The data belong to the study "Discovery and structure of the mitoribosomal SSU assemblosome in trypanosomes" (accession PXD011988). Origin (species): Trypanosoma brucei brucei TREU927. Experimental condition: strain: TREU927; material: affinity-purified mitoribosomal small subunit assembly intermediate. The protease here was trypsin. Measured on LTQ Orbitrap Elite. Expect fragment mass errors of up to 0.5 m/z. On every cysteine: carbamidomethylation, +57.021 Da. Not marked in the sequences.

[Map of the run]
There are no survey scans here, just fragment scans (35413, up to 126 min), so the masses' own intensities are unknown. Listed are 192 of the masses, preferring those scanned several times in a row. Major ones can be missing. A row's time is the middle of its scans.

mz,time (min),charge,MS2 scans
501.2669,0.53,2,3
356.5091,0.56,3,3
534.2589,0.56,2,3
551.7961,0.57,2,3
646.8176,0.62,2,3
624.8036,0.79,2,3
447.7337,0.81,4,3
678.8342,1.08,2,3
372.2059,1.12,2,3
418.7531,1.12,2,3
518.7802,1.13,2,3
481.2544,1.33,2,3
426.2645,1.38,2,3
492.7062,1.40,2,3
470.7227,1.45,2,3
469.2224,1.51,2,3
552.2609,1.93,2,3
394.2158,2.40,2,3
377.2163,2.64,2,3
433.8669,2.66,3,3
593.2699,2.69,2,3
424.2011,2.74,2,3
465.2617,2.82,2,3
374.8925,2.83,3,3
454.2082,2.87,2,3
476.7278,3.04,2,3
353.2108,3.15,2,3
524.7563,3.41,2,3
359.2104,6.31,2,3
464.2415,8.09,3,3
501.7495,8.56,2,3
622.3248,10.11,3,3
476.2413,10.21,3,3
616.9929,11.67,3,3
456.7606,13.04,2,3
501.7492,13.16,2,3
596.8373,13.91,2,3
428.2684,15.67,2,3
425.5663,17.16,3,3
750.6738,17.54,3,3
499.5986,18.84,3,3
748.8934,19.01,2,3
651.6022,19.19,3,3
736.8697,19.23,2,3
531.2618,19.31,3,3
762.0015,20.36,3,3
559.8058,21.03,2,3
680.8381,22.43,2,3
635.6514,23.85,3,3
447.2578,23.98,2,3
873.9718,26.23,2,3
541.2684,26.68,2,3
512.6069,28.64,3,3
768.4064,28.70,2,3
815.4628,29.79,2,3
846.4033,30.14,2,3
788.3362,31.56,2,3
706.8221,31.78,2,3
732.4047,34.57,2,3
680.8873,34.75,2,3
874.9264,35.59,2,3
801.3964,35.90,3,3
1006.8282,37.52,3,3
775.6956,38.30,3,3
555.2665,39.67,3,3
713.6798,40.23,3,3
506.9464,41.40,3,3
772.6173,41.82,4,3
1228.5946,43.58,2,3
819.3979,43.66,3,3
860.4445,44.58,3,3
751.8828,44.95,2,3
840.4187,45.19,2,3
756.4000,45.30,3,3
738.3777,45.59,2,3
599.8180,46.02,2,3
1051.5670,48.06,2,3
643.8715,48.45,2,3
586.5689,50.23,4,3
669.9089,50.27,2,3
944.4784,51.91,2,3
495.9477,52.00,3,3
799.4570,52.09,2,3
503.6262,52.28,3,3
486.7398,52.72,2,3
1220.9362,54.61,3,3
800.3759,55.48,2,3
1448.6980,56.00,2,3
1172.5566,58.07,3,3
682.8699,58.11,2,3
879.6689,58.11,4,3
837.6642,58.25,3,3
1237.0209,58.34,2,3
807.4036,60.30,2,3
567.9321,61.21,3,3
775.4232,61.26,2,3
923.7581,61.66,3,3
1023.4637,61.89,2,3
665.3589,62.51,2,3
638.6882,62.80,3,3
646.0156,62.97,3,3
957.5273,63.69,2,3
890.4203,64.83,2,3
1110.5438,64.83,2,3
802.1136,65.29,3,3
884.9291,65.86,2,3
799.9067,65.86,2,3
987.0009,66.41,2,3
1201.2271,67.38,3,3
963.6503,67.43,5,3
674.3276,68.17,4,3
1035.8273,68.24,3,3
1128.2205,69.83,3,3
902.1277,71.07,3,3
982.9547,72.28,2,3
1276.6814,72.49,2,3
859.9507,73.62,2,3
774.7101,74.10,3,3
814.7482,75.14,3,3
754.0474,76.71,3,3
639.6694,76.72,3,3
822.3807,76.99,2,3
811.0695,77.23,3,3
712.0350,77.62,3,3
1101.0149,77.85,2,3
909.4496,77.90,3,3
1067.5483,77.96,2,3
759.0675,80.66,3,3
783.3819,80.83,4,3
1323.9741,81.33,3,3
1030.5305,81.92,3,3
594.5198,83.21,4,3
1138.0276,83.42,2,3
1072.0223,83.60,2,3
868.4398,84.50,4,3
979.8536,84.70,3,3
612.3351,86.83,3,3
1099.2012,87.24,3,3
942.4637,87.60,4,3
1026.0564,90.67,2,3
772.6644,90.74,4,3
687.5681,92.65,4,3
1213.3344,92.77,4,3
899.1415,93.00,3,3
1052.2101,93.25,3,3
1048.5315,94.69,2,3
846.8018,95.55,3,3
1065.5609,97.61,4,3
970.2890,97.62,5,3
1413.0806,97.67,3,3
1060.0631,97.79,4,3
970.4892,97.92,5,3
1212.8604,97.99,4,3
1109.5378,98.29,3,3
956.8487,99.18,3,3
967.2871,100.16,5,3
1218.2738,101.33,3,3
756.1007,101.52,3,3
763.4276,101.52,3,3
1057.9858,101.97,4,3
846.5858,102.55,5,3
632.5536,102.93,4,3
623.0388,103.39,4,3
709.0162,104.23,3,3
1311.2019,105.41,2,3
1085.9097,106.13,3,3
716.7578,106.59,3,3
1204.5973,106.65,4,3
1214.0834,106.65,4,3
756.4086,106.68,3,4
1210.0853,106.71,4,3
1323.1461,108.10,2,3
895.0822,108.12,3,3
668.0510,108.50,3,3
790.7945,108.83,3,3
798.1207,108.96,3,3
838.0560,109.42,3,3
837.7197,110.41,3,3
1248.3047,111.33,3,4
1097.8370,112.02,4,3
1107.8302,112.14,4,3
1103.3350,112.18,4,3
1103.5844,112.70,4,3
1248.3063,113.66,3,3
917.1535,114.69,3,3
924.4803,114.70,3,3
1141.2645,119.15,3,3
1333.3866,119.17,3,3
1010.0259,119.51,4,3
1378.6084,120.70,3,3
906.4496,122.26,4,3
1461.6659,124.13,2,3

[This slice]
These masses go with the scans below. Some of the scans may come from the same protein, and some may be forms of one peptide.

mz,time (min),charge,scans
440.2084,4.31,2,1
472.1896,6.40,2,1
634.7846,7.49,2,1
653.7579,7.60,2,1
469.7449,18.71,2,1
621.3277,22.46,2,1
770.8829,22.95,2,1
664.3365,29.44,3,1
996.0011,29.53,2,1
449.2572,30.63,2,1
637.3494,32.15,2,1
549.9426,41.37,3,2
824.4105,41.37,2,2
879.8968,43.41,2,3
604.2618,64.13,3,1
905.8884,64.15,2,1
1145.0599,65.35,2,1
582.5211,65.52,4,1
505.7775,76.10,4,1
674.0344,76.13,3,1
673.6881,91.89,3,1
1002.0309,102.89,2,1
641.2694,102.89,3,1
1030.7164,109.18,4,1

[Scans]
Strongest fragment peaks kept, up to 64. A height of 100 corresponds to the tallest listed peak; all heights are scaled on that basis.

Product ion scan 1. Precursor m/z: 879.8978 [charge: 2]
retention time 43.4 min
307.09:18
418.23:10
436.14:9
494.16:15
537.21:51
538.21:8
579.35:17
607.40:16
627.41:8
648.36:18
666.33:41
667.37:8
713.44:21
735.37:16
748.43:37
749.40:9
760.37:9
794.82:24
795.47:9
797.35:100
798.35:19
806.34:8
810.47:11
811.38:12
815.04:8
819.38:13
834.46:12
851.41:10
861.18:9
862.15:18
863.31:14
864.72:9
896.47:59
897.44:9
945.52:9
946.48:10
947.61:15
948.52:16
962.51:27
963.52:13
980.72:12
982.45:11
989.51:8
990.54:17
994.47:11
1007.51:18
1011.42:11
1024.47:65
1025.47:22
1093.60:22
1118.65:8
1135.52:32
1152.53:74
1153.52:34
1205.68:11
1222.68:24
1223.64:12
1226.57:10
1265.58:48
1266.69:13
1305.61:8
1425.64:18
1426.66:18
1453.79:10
Top hit: LGYCIQQVMETECK
Reliability: 0.99
Matched peaks: 307.09 [y(2)] | 418.23 [y(3)-H2O] | 436.14 [y(3)] | 494.16 [b(4)] | 537.21 [y(4)] | 538.21 [y(4) 13C] | 579.35 [a(5)] | 607.40 [b(5)] | 666.33 [y(5)] | 667.37 [y(5) 13C] | 713.44 [y(11)(2+)] | 735.37 [b(6)] | 794.82 [y(12)(2+)] | 797.35 [y(6)] | 798.35 [y(6) 13C] | 896.47 [y(7)] | 897.44 [y(7) 13C] | 945.52 [b(8)-NH3] | 962.51 [b(8)] | 963.52 [b(8) 13C] | 1024.47 [y(8)] | 1025.47 [y(8) 13C] | 1093.60 [b(9)] | 1135.52 [y(9)-NH3] | 1152.53 [y(9)] | 1153.52 [y(9) 13C] | 1222.68 [b(10)] | 1223.64 [b(10) 13C] | 1265.58 [y(10)] | 1266.69 [y(10) 13C] | 1305.61 [b(11)-H2O] | 1425.64 [y(11)] | 1426.66 [y(11) 13C]

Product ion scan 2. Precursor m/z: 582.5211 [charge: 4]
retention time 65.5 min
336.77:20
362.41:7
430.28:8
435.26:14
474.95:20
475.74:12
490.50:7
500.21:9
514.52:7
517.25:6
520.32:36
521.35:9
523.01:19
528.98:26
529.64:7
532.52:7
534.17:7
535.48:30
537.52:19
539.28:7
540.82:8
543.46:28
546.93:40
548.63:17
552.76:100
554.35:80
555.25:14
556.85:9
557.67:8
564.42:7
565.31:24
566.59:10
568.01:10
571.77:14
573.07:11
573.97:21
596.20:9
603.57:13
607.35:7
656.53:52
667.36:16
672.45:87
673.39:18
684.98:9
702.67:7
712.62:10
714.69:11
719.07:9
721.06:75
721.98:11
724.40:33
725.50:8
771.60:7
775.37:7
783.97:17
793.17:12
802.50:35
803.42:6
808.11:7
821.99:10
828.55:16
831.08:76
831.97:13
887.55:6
Top hit: KYDLFGYEVDTNTAPWIEK with a potassium ion in place of a proton (+37.956 Da); the site is not settled
Reliability: 0.40
Other contenders: anything else (confidence 0.60)
Matched peaks: 520.32 [b(4)] | 521.35 [b(4) 13C] | 656.53 [y(11)(2+)] | 667.36 [b(5)] | 672.45 [y(5)] | 673.39 [y(5) 13C] | 721.06 [y(12)(2+)] | 724.40 [b(6)] | 725.50 [b(6) 13C] | 793.17 [b(13)(2+)] | 802.50 [y(13)(2+)] | 828.55 [b(14)(2+)] | 831.08 [y(14)(2+)] | 887.55 [b(7)]

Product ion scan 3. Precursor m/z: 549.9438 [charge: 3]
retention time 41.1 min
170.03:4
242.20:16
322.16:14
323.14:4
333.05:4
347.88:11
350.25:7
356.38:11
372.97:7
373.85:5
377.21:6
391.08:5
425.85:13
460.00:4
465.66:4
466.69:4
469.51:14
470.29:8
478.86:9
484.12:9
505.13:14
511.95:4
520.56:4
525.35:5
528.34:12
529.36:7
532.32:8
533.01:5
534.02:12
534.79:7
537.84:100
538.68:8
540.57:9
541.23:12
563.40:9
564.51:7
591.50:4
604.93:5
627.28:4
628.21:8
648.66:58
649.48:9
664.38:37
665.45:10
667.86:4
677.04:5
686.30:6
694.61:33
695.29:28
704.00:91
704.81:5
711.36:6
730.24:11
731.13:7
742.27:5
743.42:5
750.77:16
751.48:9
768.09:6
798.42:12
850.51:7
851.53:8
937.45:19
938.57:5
Top hit: LKPNEESWTWVMK
Reliability: 0.99
Matched peaks: 242.20 [b(2)] | 322.16 [b(3)-NH3] | 356.38 [b(6)(2+)] | 377.21 [y(3)] | 425.85 [y(6)(2+)] | 469.51 [y(7)(2+)] | 534.02 [y(8)(2+)] | 563.40 [y(4)] | 664.38 [y(5)] | 665.45 [y(5) 13C] | 695.29 [y(11)-NH3(2+) or y(11)-H2O(2+)] | 704.00 [y(11)(2+)] | 711.36 [b(6)] | 751.48 [b(12)(2+)] | 768.09 [y(12)(2+)] | 798.42 [b(7)] | 850.51 [y(6)] | 937.45 [y(7)] | 938.57 [y(7) 13C]

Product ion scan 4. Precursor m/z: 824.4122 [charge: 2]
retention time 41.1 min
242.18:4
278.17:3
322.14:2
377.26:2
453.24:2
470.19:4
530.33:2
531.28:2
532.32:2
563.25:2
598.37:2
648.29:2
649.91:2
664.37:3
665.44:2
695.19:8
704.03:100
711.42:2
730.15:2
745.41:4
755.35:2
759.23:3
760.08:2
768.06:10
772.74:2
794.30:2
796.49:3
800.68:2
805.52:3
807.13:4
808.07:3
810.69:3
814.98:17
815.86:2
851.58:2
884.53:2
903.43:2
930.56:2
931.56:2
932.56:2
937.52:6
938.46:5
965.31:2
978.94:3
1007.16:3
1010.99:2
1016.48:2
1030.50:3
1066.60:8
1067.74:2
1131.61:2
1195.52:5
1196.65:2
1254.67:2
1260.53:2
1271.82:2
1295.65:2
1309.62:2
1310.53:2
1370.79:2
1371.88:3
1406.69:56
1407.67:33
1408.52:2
The same neutral mass as scan 3, at another charge and at about the same time. The peaks in common include that scan's b(2), b(6), y(3), y(4), y(5), y(7), y(11)(2+) and y(12)(2+).
Top hit: LKPNEESWTWVMK
Reliability: 0.99
Matched peaks: 242.18 [b(2)] | 278.17 [y(2)] | 322.14 [b(3)-NH3] | 377.26 [y(3)] | 563.25 [y(4)] | 664.37 [y(5)] | 665.44 [y(5) 13C] | 695.19 [y(11)-H2O(2+) or y(11)-NH3(2+)] | 704.03 [y(11)(2+)] | 711.42 [b(6)] | 768.06 [y(12)(2+)] | 814.98 [parent-H2O(2+)] | 937.52 [y(7)] | 1066.60 [y(8)] | 1067.74 [y(8) 13C] | 1195.52 [y(9)] | 1196.65 [y(9) 13C] | 1406.69 [y(11)] | 1407.67 [y(11) 13C]

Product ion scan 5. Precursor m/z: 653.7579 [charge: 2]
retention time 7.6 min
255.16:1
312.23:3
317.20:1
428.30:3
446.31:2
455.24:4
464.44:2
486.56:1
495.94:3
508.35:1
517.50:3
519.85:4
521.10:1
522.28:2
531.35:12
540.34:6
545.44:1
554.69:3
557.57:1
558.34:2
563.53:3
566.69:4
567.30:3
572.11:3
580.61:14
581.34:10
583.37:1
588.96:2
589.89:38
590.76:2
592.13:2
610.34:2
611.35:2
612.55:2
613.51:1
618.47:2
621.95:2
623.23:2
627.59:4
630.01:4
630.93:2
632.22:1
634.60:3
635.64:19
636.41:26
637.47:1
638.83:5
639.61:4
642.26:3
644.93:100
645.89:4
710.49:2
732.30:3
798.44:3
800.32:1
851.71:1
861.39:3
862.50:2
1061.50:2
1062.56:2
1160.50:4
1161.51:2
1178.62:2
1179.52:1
Top hit: YSEEANEEAVK plus a calcium ion in place of two protons (+37.947 Da), site not determined
Reliability: 0.90
Matched peaks: 428.30 [y(4)-H2O] | 580.61 [b(5)] | 644.93 [parent-H2O(2+)] | 798.44 [y(7)] | 861.39 [b(7)] | 862.50 [b(7) 13C] | 1160.50 [b(10)] | 1161.51 [b(10) 13C]

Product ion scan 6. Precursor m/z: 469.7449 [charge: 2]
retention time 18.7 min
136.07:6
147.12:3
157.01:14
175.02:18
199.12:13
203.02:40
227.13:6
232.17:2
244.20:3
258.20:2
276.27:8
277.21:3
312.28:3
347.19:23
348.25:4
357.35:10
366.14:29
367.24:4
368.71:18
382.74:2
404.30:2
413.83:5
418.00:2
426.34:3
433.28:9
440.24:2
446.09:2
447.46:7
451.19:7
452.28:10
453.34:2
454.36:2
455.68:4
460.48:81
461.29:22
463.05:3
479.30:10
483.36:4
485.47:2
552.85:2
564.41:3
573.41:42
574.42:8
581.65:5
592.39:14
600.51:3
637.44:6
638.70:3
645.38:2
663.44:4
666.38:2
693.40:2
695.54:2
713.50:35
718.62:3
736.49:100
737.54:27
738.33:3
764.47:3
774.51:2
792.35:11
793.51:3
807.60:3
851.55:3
Top hit: SDYLLAEK
Reliability: 0.99
Matched peaks: 136.07 [Imm-Y] | 147.12 [y(1)] | 175.02 [a(2)] | 203.02 [b(2)] | 258.20 [y(2)-H2O] | 276.27 [y(2)] | 347.19 [y(3)] | 366.14 [b(3)] | 367.24 [b(3) 13C] | 368.71 [y(6)(2+)] | 479.30 [b(4)] | 573.41 [y(5)] | 592.39 [b(5)] | 645.38 [b(6)-H2O] | 663.44 [b(6)] | 736.49 [y(6)] | 737.54 [y(6) 13C] | 764.47 [a(7)] | 774.51 [b(7)-H2O] | 792.35 [b(7)] | 793.51 [b(7) 13C] | 851.55 [y(7)]

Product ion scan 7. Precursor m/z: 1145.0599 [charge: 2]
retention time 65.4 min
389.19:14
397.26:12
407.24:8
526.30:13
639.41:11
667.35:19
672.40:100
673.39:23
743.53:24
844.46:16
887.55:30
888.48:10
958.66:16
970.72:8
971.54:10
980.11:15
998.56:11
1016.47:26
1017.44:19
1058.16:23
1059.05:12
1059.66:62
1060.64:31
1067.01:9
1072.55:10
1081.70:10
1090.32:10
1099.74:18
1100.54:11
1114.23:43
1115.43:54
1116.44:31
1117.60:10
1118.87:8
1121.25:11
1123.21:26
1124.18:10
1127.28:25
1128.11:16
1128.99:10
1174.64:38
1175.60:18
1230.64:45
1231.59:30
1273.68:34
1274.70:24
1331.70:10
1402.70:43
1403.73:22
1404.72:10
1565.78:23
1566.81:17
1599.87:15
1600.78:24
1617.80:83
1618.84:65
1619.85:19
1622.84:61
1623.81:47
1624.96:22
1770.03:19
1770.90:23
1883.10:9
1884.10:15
Top hit: KYDLFGYEVDTNTAPWIEK
Reliability: 0.99
Matched peaks: 389.19 [b(3)-H2O] | 407.24 [b(3)] | 639.41 [a(5)] | 667.35 [b(5)] | 672.40 [y(5)] | 673.39 [y(5) 13C] | 743.53 [y(6)] | 844.46 [y(7)] | 887.55 [b(7)] | 888.48 [b(7) 13C] | 958.66 [y(8)] | 998.56 [b(8)-H2O] | 1016.47 [b(8)] | 1017.44 [b(8) 13C] | 1059.66 [y(9)] | 1060.64 [y(9) 13C] | 1174.64 [y(10)] | 1175.60 [y(10) 13C] | 1230.64 [b(10)] | 1231.59 [b(10) 13C] | 1273.68 [y(11)] | 1274.70 [y(11) 13C] | 1331.70 [b(11)] | 1402.70 [y(12)] | 1403.73 [y(12) 13C] | 1565.78 [y(13)] | 1566.81 [y(13) 13C] | 1599.87 [b(14)-H2O] | 1600.78 [b(14)-NH3] | 1617.80 [b(14)] | 1618.84 [b(14) 13C] | 1622.84 [y(14)] | 1623.81 [y(14) 13C] | 1770.03 [y(15)] | 1770.90 [y(15) 13C] | 1883.10 [y(16)]

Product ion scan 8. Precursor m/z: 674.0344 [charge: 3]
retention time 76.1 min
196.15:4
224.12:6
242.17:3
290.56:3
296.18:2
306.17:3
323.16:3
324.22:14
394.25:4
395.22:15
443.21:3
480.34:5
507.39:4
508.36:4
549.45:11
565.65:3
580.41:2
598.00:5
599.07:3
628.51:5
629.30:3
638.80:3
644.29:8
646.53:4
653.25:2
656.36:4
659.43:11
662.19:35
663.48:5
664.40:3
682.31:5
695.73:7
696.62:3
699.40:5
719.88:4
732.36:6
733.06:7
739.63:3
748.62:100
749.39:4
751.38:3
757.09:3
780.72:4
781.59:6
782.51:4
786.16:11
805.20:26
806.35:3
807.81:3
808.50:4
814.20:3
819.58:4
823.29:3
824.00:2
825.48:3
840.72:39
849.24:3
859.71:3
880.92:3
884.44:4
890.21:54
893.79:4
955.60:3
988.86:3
Top hit: QLVAIGLEVAAFIDHHMR
Reliability: 0.99
Matched peaks: 224.12 [b(2)-H2O] | 242.17 [b(2)] | 306.17 [y(2)] | 324.22 [b(3)-NH3] | 395.22 [b(4)-NH3] | 443.21 [y(3)] | 549.45 [y(9)(2+)] | 580.41 [y(4)] | 719.88 [y(12)(2+)] | 748.62 [y(13)(2+)] | 805.20 [y(14)(2+)] | 808.50 [y(6)] | 840.72 [y(15)(2+)] | 890.21 [y(16)(2+)] | 955.60 [y(7)]

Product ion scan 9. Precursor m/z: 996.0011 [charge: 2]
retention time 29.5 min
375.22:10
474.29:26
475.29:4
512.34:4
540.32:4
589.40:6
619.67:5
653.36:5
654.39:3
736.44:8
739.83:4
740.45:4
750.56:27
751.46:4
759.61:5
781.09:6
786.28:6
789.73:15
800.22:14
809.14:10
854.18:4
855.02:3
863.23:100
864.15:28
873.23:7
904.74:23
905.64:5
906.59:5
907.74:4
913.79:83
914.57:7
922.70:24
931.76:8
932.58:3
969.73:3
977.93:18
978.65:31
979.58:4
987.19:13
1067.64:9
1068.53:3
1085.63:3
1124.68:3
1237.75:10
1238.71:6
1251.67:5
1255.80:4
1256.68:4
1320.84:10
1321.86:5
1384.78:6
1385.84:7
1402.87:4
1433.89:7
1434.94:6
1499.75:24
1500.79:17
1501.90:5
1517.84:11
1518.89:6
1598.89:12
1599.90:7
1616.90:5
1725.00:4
Top hit: EHPGHLSQQAGLFDVKVE
Reliability: 0.99
Matched peaks: 375.22 [y(3)] | 474.29 [y(4)] | 475.29 [y(4) 13C] | 540.32 [b(5)-H2O] | 589.40 [y(5)] | 653.36 [b(6)-H2O] | 736.44 [y(6)] | 740.45 [b(7)-H2O] | 750.56 [b(14)-H2O(2+)] | 786.28 [y(14)(2+)] | 809.14 [b(15)(2+)] | 863.23 [y(16)(2+)] | 913.79 [b(17)-H2O(2+)] | 922.70 [b(17)(2+) or y(17)-H2O(2+)] | 931.76 [y(17)(2+)] | 987.19 [parent-H2O(2+)] | 1067.64 [b(10)-H2O] | 1085.63 [b(10)] | 1124.68 [b(11)-H2O] | 1237.75 [b(12)-H2O] | 1255.80 [b(12)] | 1320.84 [y(12)] | 1321.86 [y(12) 13C] | 1384.78 [b(13)-H2O] | 1385.84 [b(13)-NH3] | 1402.87 [b(13)] | 1433.89 [y(13)] | 1434.94 [y(13) 13C] | 1499.75 [b(14)-H2O] | 1517.84 [b(14)] | 1518.89 [b(14) 13C] | 1598.89 [b(15)-H2O] | 1616.90 [b(15)] | 1725.00 [y(16)]

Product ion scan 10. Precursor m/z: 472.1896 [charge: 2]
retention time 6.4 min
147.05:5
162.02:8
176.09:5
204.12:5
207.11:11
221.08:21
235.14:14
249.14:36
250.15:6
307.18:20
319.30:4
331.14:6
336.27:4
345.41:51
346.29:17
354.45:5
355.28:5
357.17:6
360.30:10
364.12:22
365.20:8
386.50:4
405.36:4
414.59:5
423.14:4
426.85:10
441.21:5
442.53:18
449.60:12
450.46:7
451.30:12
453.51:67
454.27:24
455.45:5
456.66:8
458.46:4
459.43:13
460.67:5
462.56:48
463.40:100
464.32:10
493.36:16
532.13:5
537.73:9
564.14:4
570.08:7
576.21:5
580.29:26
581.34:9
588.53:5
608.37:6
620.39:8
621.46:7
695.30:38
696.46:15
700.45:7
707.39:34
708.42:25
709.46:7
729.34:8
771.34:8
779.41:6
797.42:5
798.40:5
Top hit: [Gln->pyro-Glu]-QHDSWCK
Reliability: 0.99
Matched peaks: 147.05 [y(1)] | 221.08 [a(2)] | 249.14 [b(2)] | 307.18 [y(2)] | 364.12 [b(3)] | 365.20 [b(3) 13C] | 451.30 [b(4)] | 463.40 [parent-H2O(2+)] | 493.36 [y(3)] | 580.29 [y(4)] | 581.34 [y(4) 13C] | 695.30 [y(5)] | 696.46 [y(5) 13C] | 797.42 [b(6)]

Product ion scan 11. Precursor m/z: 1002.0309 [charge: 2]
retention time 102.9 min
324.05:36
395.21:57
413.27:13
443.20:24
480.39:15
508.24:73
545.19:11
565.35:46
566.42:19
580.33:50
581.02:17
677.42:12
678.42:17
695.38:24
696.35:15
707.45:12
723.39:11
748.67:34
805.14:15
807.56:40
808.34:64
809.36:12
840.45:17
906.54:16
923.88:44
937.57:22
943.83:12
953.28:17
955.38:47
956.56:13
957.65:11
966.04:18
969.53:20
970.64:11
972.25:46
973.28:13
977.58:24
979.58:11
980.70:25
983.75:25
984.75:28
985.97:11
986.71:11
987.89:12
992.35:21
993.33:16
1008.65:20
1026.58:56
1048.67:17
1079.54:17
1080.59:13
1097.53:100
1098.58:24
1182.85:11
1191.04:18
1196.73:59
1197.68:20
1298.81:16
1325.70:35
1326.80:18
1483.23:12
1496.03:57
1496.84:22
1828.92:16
Compared with scan 8, the neutral mass is about 17.03 Da lighter. The peaks in common include scan 8's y(3), y(4), y(6), y(7), y(13)(2+) and y(14)(2+).
Top hit: [Gln->pyro-Glu]-QLVAIGLEVAAFIDHHMR
Reliability: 0.99
Matched peaks: 324.05 [b(3)] | 395.21 [b(4)] | 443.20 [y(3)] | 480.39 [a(5)] | 508.24 [b(5)] | 565.35 [b(6)] | 566.42 [b(6) 13C] | 580.33 [y(4)] | 678.42 [b(7)] | 695.38 [y(5)] | 748.67 [y(13)(2+)] | 805.14 [y(14)(2+)] | 807.56 [b(8)] | 808.34 [y(6)] | 809.36 [y(6) 13C] | 906.54 [b(9)] | 937.57 [y(7)-H2O or y(17)-H2O(2+)] | 955.38 [y(7)] | 956.56 [y(7) 13C] | 977.58 [b(10)] | 1026.58 [y(8)] | 1048.67 [b(11)] | 1079.54 [y(9)-H2O] | 1080.59 [y(9)-H2O 13C] | 1097.53 [y(9)] | 1098.58 [y(9) 13C] | 1196.73 [y(10)] | 1197.68 [y(10) 13C] | 1325.70 [y(11)] | 1326.80 [y(11) 13C] | 1496.03 [y(13)] | 1496.84 [y(13) 13C] | 1828.92 [b(17)]

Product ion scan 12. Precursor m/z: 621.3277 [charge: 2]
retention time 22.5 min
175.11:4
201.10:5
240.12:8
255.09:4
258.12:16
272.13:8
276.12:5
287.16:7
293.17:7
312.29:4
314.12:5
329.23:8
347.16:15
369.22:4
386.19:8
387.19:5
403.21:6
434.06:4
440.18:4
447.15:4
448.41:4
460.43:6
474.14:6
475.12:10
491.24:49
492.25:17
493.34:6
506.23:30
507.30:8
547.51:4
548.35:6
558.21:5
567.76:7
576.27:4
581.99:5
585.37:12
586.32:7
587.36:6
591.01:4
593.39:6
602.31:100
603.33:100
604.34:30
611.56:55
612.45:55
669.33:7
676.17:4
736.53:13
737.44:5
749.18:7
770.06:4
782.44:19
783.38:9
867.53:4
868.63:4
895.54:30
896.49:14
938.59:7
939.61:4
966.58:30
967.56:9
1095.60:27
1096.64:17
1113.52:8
Compared with scan 6, this peptide measures about 303.17 Da heavier. Recurring here: that scan's y(2), y(3) and y(6). Moved by the same mass: that scan's b(2) to 506.23 (b(4) here), b(3) to 669.33 (b(5) here), b(4) to 782.44 (b(6) here), b(5) to 895.54 (b(7) here), b(6) to 966.58 (b(8) here).
Top hit: FRSDYLLAEK
Reliability: 0.98
Matched peaks: 258.12 [y(2)-H2O] | 276.12 [y(2)] | 287.16 [b(2)-NH3] | 329.23 [y(3)-H2O] | 347.16 [y(3)] | 460.43 [y(4)] | 506.23 [b(4)] | 507.30 [b(4) 13C] | 612.45 [parent-H2O(2+)] | 669.33 [b(5)] | 736.53 [y(6)] | 737.44 [y(6) 13C] | 782.44 [b(6)] | 783.38 [b(6) 13C] | 867.53 [a(7)] | 895.54 [b(7)] | 896.49 [b(7) 13C] | 966.58 [b(8)] | 967.56 [b(8) 13C] | 1095.60 [b(9)] | 1096.64 [b(9) 13C]

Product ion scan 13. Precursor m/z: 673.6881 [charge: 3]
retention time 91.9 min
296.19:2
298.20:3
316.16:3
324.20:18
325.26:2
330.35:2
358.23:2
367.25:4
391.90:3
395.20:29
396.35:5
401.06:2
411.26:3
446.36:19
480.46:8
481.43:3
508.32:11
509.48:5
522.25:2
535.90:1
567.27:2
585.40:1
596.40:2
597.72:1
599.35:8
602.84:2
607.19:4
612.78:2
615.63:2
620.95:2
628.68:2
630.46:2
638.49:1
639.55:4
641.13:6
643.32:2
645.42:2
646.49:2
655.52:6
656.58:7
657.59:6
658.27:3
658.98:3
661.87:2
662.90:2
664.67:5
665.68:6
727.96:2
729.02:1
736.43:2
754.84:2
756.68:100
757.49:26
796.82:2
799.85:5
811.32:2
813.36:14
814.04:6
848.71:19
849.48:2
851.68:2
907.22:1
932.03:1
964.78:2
Relative to scan 11, this peptide measures about 16.00 Da heavier. The peaks in common include that scan's b(3), b(4) and b(5). Moved by the same mass, divided by the ion's charge: that scan's y(4) to 596.40, y(13)(2+) to 756.68, y(14)(2+) to 813.36.
Top hit: [Gln->pyro-Glu]-QLVAIGLEVAAFIDHHM[Oxidation]R
Reliability: 0.90
Matched peaks: 296.19 [a(3)] | 324.20 [b(3)] | 395.20 [b(4)] | 396.35 [b(4) 13C] | 480.46 [b(10)-H2O(2+) or a(5)] | 508.32 [b(5)] | 509.48 [b(5) 13C] | 596.40 [y(4)] | 599.35 [y(16)(3+)] | 756.68 [y(13)(2+)] | 813.36 [y(14)(2+)] | 848.71 [y(15)(2+)]

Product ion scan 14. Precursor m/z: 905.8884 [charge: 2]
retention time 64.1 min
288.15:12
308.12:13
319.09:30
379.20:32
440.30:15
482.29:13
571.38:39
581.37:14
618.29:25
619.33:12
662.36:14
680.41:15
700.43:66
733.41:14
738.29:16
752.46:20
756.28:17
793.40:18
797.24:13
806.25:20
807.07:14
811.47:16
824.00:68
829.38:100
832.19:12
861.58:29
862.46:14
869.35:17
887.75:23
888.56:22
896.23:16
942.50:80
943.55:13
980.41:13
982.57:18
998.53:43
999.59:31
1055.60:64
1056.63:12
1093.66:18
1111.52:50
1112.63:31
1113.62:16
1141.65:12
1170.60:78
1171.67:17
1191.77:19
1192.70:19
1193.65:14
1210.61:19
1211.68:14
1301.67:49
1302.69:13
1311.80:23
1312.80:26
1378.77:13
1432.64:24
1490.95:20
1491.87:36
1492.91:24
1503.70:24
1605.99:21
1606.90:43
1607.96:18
Top hit: FCAMMDLLEEMQHR
Reliability: 0.99
Matched peaks: 308.12 [b(2)] | 379.20 [b(3)] | 440.30 [y(3)] | 482.29 [a(4)] | 571.38 [y(4)] | 700.43 [y(5)] | 738.29 [b(6)-H2O] | 752.46 [y(12)(2+)] | 756.28 [b(6)] | 811.47 [y(6)-H2O] | 829.38 [y(6)] | 869.35 [b(7)] | 942.50 [y(7)] | 943.55 [y(7) 13C] | 982.57 [b(8)] | 1055.60 [y(8)] | 1056.63 [y(8) 13C] | 1111.52 [b(9)] | 1112.63 [b(9) 13C] | 1170.60 [y(9)] | 1171.67 [y(9) 13C] | 1301.67 [y(10)] | 1302.69 [y(10) 13C] | 1432.64 [y(11)] | 1503.70 [y(12)]

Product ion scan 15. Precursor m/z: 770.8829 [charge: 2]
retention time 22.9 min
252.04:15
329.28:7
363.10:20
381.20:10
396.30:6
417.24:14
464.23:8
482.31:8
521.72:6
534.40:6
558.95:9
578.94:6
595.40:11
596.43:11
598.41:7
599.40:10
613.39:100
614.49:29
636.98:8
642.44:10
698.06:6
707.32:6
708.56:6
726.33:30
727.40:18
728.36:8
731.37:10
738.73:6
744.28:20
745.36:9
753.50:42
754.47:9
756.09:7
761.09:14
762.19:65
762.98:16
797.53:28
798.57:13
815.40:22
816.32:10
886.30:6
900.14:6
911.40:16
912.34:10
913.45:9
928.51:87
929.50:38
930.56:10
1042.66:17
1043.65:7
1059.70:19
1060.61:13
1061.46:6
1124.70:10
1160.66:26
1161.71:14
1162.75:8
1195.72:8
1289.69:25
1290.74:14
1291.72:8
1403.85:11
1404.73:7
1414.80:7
Top hit: HNETMMALPVAQAK
Reliability: 0.99
Matched peaks: 252.04 [b(2)] | 329.28 [y(3)-NH3] | 363.10 [b(3)-H2O] | 381.20 [b(3)] | 417.24 [y(4)] | 464.23 [b(4)-H2O] | 482.31 [b(4)] | 595.40 [y(6)-H2O or b(5)-H2O] | 596.43 [y(6)-NH3 or b(5)-NH3] | 598.41 [b(11)(2+)] | 613.39 [y(6) or b(5)] | 698.06 [b(13)(2+)] | 708.56 [y(7)-H2O] | 726.33 [y(7)] | 744.28 [b(6)] | 745.36 [b(6) 13C] | 762.19 [parent-H2O(2+)] | 797.53 [y(8)] | 798.57 [y(8) 13C] | 815.40 [b(7)] | 816.32 [b(7) 13C] | 911.40 [b(8)-NH3 or y(9)-NH3] | 928.51 [y(9)] | 929.50 [y(9) 13C] | 1042.66 [y(10)-NH3] | 1043.65 [y(10)-NH3 13C] | 1059.70 [y(10)] | 1060.61 [y(10) 13C] | 1124.70 [b(10)] | 1160.66 [y(11)] | 1161.71 [y(11) 13C] | 1195.72 [b(11)] | 1289.69 [y(12)] | 1290.74 [y(12) 13C] | 1403.85 [y(13)] | 1404.73 [y(13) 13C]

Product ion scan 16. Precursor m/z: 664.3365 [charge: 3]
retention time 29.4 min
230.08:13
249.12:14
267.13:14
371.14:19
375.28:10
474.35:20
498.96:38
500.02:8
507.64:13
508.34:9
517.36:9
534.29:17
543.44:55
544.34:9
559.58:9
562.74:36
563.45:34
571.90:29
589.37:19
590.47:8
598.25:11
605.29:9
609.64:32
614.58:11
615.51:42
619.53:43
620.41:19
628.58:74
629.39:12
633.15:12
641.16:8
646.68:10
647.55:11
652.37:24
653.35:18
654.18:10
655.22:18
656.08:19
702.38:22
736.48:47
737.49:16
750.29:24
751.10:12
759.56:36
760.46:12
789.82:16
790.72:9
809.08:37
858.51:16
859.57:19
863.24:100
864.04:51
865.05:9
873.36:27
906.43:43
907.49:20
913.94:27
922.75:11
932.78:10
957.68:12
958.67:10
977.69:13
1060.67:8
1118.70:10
Same neutral mass as scan 9, in a different charge state and at about the same time. Recurring here: scan 9's b(15)(2+), y(3), y(4), y(5), y(6) and y(16)(2+).
Top hit: EHPGHLSQQAGLFDVKVE
Reliability: 0.99
Matched peaks: 249.12 [b(2)-H2O] | 267.13 [b(2)] | 375.28 [y(3)] | 474.35 [y(4)] | 498.96 [b(9)-H2O(2+)] | 507.64 [b(9)(2+)] | 543.44 [b(10)(2+) or y(15)(3+)] | 571.90 [b(11)(2+)] | 589.37 [y(5)] | 590.47 [y(5) 13C] | 619.53 [b(12)-H2O(2+)] | 628.58 [b(12)(2+)] | 736.48 [y(6)] | 737.49 [y(6) 13C] | 759.56 [b(14)(2+)] | 809.08 [b(15)(2+)] | 863.24 [y(16)(2+)] | 873.36 [b(16)(2+)] | 906.43 [y(8)] | 907.49 [y(8) 13C] | 922.75 [b(17)(2+) or y(17)-H2O(2+)] | 977.69 [y(9)]

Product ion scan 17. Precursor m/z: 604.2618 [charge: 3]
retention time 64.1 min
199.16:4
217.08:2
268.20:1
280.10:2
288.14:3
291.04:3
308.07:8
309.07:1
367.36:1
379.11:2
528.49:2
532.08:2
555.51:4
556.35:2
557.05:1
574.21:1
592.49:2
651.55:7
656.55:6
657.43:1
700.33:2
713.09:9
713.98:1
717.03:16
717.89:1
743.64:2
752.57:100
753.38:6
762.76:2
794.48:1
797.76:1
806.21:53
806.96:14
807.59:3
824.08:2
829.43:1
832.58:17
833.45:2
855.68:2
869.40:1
Top hit: FCAMMDLLEEMQHR
Reliability: 0.99
Matched peaks: 308.07 [b(2)] | 555.51 [y(13)(3+)] | 651.55 [y(10)(2+)] | 717.03 [y(11)(2+)] | 752.57 [y(12)(2+)] | 832.58 [y(13)(2+)]

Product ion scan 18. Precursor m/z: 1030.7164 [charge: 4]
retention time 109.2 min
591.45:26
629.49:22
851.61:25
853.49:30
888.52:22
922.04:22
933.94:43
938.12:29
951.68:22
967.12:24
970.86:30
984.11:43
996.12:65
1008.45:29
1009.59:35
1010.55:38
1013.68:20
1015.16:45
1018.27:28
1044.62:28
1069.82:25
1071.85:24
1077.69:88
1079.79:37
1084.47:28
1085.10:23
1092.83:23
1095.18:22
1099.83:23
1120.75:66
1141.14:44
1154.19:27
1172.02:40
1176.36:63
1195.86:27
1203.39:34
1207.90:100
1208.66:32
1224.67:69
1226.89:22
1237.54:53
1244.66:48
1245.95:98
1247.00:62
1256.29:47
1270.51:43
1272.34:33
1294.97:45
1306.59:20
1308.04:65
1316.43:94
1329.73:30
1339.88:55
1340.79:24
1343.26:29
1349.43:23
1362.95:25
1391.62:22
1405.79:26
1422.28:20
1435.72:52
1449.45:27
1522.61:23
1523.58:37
Top hit: unidentified

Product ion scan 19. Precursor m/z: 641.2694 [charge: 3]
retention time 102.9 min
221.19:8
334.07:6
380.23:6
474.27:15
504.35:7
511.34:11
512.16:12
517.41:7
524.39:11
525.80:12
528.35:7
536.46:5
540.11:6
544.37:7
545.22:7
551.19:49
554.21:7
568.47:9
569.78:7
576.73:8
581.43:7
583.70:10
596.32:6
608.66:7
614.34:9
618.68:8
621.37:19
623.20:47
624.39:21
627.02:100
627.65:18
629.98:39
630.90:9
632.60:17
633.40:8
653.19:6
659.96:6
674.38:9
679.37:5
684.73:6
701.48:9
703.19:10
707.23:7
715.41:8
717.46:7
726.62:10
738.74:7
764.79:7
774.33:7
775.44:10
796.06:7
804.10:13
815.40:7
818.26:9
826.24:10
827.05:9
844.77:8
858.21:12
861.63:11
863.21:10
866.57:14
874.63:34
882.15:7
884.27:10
Top hit: no peptide assigned

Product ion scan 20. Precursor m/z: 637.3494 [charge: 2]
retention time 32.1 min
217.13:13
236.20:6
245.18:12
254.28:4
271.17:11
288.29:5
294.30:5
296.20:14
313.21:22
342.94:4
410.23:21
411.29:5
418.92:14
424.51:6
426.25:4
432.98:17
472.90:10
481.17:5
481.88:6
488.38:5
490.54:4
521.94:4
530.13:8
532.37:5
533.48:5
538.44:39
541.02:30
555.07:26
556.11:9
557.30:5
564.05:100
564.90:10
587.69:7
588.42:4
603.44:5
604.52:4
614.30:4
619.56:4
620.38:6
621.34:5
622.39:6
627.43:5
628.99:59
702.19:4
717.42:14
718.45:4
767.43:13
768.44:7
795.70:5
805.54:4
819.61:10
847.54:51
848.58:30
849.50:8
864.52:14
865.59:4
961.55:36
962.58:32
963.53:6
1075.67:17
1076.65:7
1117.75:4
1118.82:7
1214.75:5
Top hit: RRPPPPYPFF
Reliability: 0.65
Other contenders: anything else (confidence 0.35)
Matched peaks: 296.20 [b(2)-NH3] | 313.21 [y(2) or b(2)] | 410.23 [y(3) or b(3)] | 432.98 [b(7)(2+)] | 555.07 [b(9)(2+)] | 767.43 [y(6)] | 768.44 [y(6) 13C] | 847.54 [b(7)-NH3] | 848.58 [b(7)-NH3 13C] | 864.52 [b(7) or y(7)] | 961.55 [y(8)] | 1117.75 [y(9)]

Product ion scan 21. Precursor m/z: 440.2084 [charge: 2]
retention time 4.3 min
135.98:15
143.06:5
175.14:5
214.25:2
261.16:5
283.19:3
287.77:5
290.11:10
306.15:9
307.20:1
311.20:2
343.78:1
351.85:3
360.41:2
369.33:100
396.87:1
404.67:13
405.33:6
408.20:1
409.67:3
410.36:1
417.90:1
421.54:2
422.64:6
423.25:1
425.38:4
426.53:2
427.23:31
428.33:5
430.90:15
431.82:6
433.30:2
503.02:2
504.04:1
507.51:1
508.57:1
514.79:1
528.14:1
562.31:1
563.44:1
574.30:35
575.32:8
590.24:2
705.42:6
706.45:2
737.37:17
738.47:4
Top hit: AAYFHDR
Reliability: 0.99
Matched peaks: 135.98 [Imm-Y] | 143.06 [b(2)] | 175.14 [y(1)] | 287.77 [y(4)(2+)] | 290.11 [y(2)] | 306.15 [b(3)] | 369.33 [y(5)(2+)] | 404.67 [y(6)(2+)] | 427.23 [y(3)] | 428.33 [y(3) 13C] | 430.90 [parent-H2O(2+)] | 574.30 [y(4)] | 575.32 [y(4) 13C] | 705.42 [b(6)] | 706.45 [b(6) 13C] | 737.37 [y(5)] | 738.47 [y(5) 13C]

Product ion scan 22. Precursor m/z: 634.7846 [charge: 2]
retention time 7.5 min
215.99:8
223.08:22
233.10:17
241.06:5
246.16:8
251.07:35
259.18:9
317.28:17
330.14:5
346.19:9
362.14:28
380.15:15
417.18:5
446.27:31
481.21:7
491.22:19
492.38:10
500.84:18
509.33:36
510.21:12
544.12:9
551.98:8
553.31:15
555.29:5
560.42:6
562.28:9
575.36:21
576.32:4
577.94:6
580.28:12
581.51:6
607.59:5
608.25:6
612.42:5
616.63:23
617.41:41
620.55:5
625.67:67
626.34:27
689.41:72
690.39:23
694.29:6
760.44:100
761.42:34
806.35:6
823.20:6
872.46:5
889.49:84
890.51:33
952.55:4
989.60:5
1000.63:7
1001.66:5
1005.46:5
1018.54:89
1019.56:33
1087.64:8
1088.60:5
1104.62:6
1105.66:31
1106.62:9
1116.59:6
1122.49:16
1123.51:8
Against scan 5, this peptide measures about 37.95 Da lighter. Shared peaks include scan 5's b(5). Shifted by that mass: that scan's b(10) to 1122.49, y(7) to 760.44.
Top hit: YSEEANEEAVK
Reliability: 0.99
Matched peaks: 223.08 [a(2)] | 233.10 [b(2)-H2O] | 246.16 [y(2)] | 251.07 [b(2)] | 317.28 [y(3)] | 362.14 [b(3)-H2O] | 380.15 [b(3)] | 446.27 [y(4)] | 481.21 [a(4)] | 491.22 [b(4)-H2O] | 500.84 [y(9)-H2O(2+)] | 509.33 [b(4)] | 510.21 [b(4) 13C] | 553.31 [y(10)(2+)] | 562.28 [b(5)-H2O] | 575.36 [y(5)] | 576.32 [y(5) 13C] | 580.28 [b(5)] | 625.67 [parent-H2O(2+)] | 689.41 [y(6)] | 690.39 [y(6) 13C] | 694.29 [b(6)] | 760.44 [y(7)] | 761.42 [y(7) 13C] | 806.35 [b(7)-NH3] | 872.46 [y(8)-NH3] | 889.49 [y(8)] | 890.51 [y(8) 13C] | 952.55 [b(8)] | 1000.63 [y(9)-H2O] | 1001.66 [y(9)-H2O 13C] | 1005.46 [b(9)-H2O] | 1018.54 [y(9)] | 1019.56 [y(9) 13C] | 1087.64 [y(10)-H2O] | 1104.62 [b(10)-H2O] | 1105.66 [y(10)] | 1106.62 [y(10) 13C] | 1122.49 [b(10)] | 1123.51 [b(10) 13C]

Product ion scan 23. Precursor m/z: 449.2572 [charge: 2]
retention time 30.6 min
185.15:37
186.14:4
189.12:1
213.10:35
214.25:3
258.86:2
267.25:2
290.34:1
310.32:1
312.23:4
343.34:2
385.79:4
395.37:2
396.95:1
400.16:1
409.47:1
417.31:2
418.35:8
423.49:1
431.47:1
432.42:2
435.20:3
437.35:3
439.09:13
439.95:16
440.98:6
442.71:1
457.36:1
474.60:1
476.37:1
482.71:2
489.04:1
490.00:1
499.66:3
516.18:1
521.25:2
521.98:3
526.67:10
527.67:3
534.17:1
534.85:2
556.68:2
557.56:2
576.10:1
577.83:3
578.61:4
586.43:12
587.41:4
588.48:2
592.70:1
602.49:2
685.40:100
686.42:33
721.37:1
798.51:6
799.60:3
Top hit: VLVEFYK
Reliability: 0.99
Matched peaks: 185.15 [a(2)] | 213.10 [b(2)] | 312.23 [b(3)] | 343.34 [y(5)(2+)] | 439.09 [y(3)-H2O] | 586.43 [y(4)] | 587.41 [y(4) 13C] | 685.40 [y(5)] | 686.42 [y(5) 13C] | 798.51 [y(6)] | 799.60 [y(6) 13C]

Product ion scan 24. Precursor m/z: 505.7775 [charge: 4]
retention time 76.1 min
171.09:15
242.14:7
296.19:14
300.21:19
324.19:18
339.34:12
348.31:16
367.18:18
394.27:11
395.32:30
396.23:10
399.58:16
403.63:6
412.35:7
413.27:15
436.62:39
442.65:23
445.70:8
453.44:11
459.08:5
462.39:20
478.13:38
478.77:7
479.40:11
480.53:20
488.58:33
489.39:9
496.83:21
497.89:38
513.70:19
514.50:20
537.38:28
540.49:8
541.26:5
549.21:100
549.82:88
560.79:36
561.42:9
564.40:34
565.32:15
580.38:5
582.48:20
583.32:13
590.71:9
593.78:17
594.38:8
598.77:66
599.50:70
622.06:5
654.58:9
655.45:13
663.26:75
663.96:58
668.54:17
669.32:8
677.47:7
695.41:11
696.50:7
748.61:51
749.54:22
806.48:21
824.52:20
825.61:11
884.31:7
The same neutral mass as scan 8, at another charge and at about the same time. The peaks in common include that scan's b(2), y(4), y(9)(2+) and y(13)(2+).
Top hit: QLVAIGLEVAAFIDHHMR
Reliability: 0.99
Matched peaks: 242.14 [b(2)] | 324.19 [b(3)-NH3] | 348.31 [y(5)(2+) or b(7)(2+)] | 394.27 [b(4)-H2O] | 412.35 [b(4)] | 453.44 [b(9)-H2O(2+)] | 462.39 [b(9)(2+)] | 480.53 [y(12)(3+)] | 497.89 [b(10)(2+)] | 513.70 [y(8)(2+)] | 540.49 [y(9)-H2O(2+)] | 549.21 [y(9)(2+)] | 560.79 [y(15)(3+)] | 564.40 [b(6)-H2O] | 565.32 [b(6)-H2O 13C] | 580.38 [y(4)] | 582.48 [b(6)] | 598.77 [y(10)(2+)] | 654.58 [b(13)-H2O(2+) or y(11)-H2O(2+)] | 663.26 [y(11)(2+) or b(13)(2+)] | 695.41 [b(7) or y(5)] | 748.61 [y(13)(2+)] | 806.48 [b(8)-H2O] | 824.52 [b(8)] | 825.61 [b(8) 13C]

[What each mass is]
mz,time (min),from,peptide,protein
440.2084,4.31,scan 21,AAYFHDR,Tb04.2L9.550
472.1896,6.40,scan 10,[Gln->pyro-Glu]-QHDSWCK,Tb04.2L9.550
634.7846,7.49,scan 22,YSEEANEEAVK,Tb04.2L9.550
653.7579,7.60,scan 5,"YSEEANEEAVK and a calcium ion in place of two protons (+37.947 Da), position not fixed by the fragments",Tb04.2L9.550
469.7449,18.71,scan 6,SDYLLAEK,Tb04.2L9.550
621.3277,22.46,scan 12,FRSDYLLAEK,Tb04.2L9.550
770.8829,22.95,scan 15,HNETMMALPVAQAK,Tb04.2L9.550
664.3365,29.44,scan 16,EHPGHLSQQAGLFDVKVE,Tb427.05.1710
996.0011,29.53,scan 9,EHPGHLSQQAGLFDVKVE,Tb427.05.1710
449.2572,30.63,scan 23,VLVEFYK,Tb04.2L9.550
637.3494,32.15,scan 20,RRPPPPYPFF (uncertain),"Tb04.2L9.550, if the peptide is right"
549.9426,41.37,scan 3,LKPNEESWTWVMK,Tb427.05.1710
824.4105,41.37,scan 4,LKPNEESWTWVMK,Tb427.05.1710
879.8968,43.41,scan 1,LGYCIQQVMETECK,Tb427.05.1710
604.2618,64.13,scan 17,FCAMMDLLEEMQHR,Tb427.05.1710
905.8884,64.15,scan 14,FCAMMDLLEEMQHR,Tb427.05.1710
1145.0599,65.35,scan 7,KYDLFGYEVDTNTAPWIEK,Tb427.05.1710
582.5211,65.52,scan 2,KYDLFGYEVDTNTAPWIEK + a potassium ion in place of a proton (+37.956 Da) (site open) (only a guess),"Tb427.05.1710, if the peptide is right"
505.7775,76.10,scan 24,QLVAIGLEVAAFIDHHMR,Tb04.2L9.550
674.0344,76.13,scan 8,QLVAIGLEVAAFIDHHMR,Tb04.2L9.550
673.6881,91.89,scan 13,[Gln->pyro-Glu]-QLVAIGLEVAAFIDHHM[Oxidation]R,Tb04.2L9.550
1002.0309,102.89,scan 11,[Gln->pyro-Glu]-QLVAIGLEVAAFIDHHMR,Tb04.2L9.550
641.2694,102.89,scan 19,unknown,-
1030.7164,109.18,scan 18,unknown,-

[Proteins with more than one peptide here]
- Scans 1, 3, 4, 7, 9, 14, 16 and 17: 5 peptides of ATP synthase subunit p18, mitochondrial (Tb427.05.1710, P0DPG4). These scans cover residues 26-44, 97-110, 113-125, 135-148 and 171-188 of its 188 residues. Scan 2 may belong here too.
- Scans 5, 6, 8, 10, 11, 12, 13, 15, 21, 22, 23 and 24: 8 peptides of Uncharacterized protein (Tb04.2L9.550, Q581U4). These scans cover residues 42-48, 58-93, 102-115 and 117-133 of its 151 residues. Scan 20 may belong here too.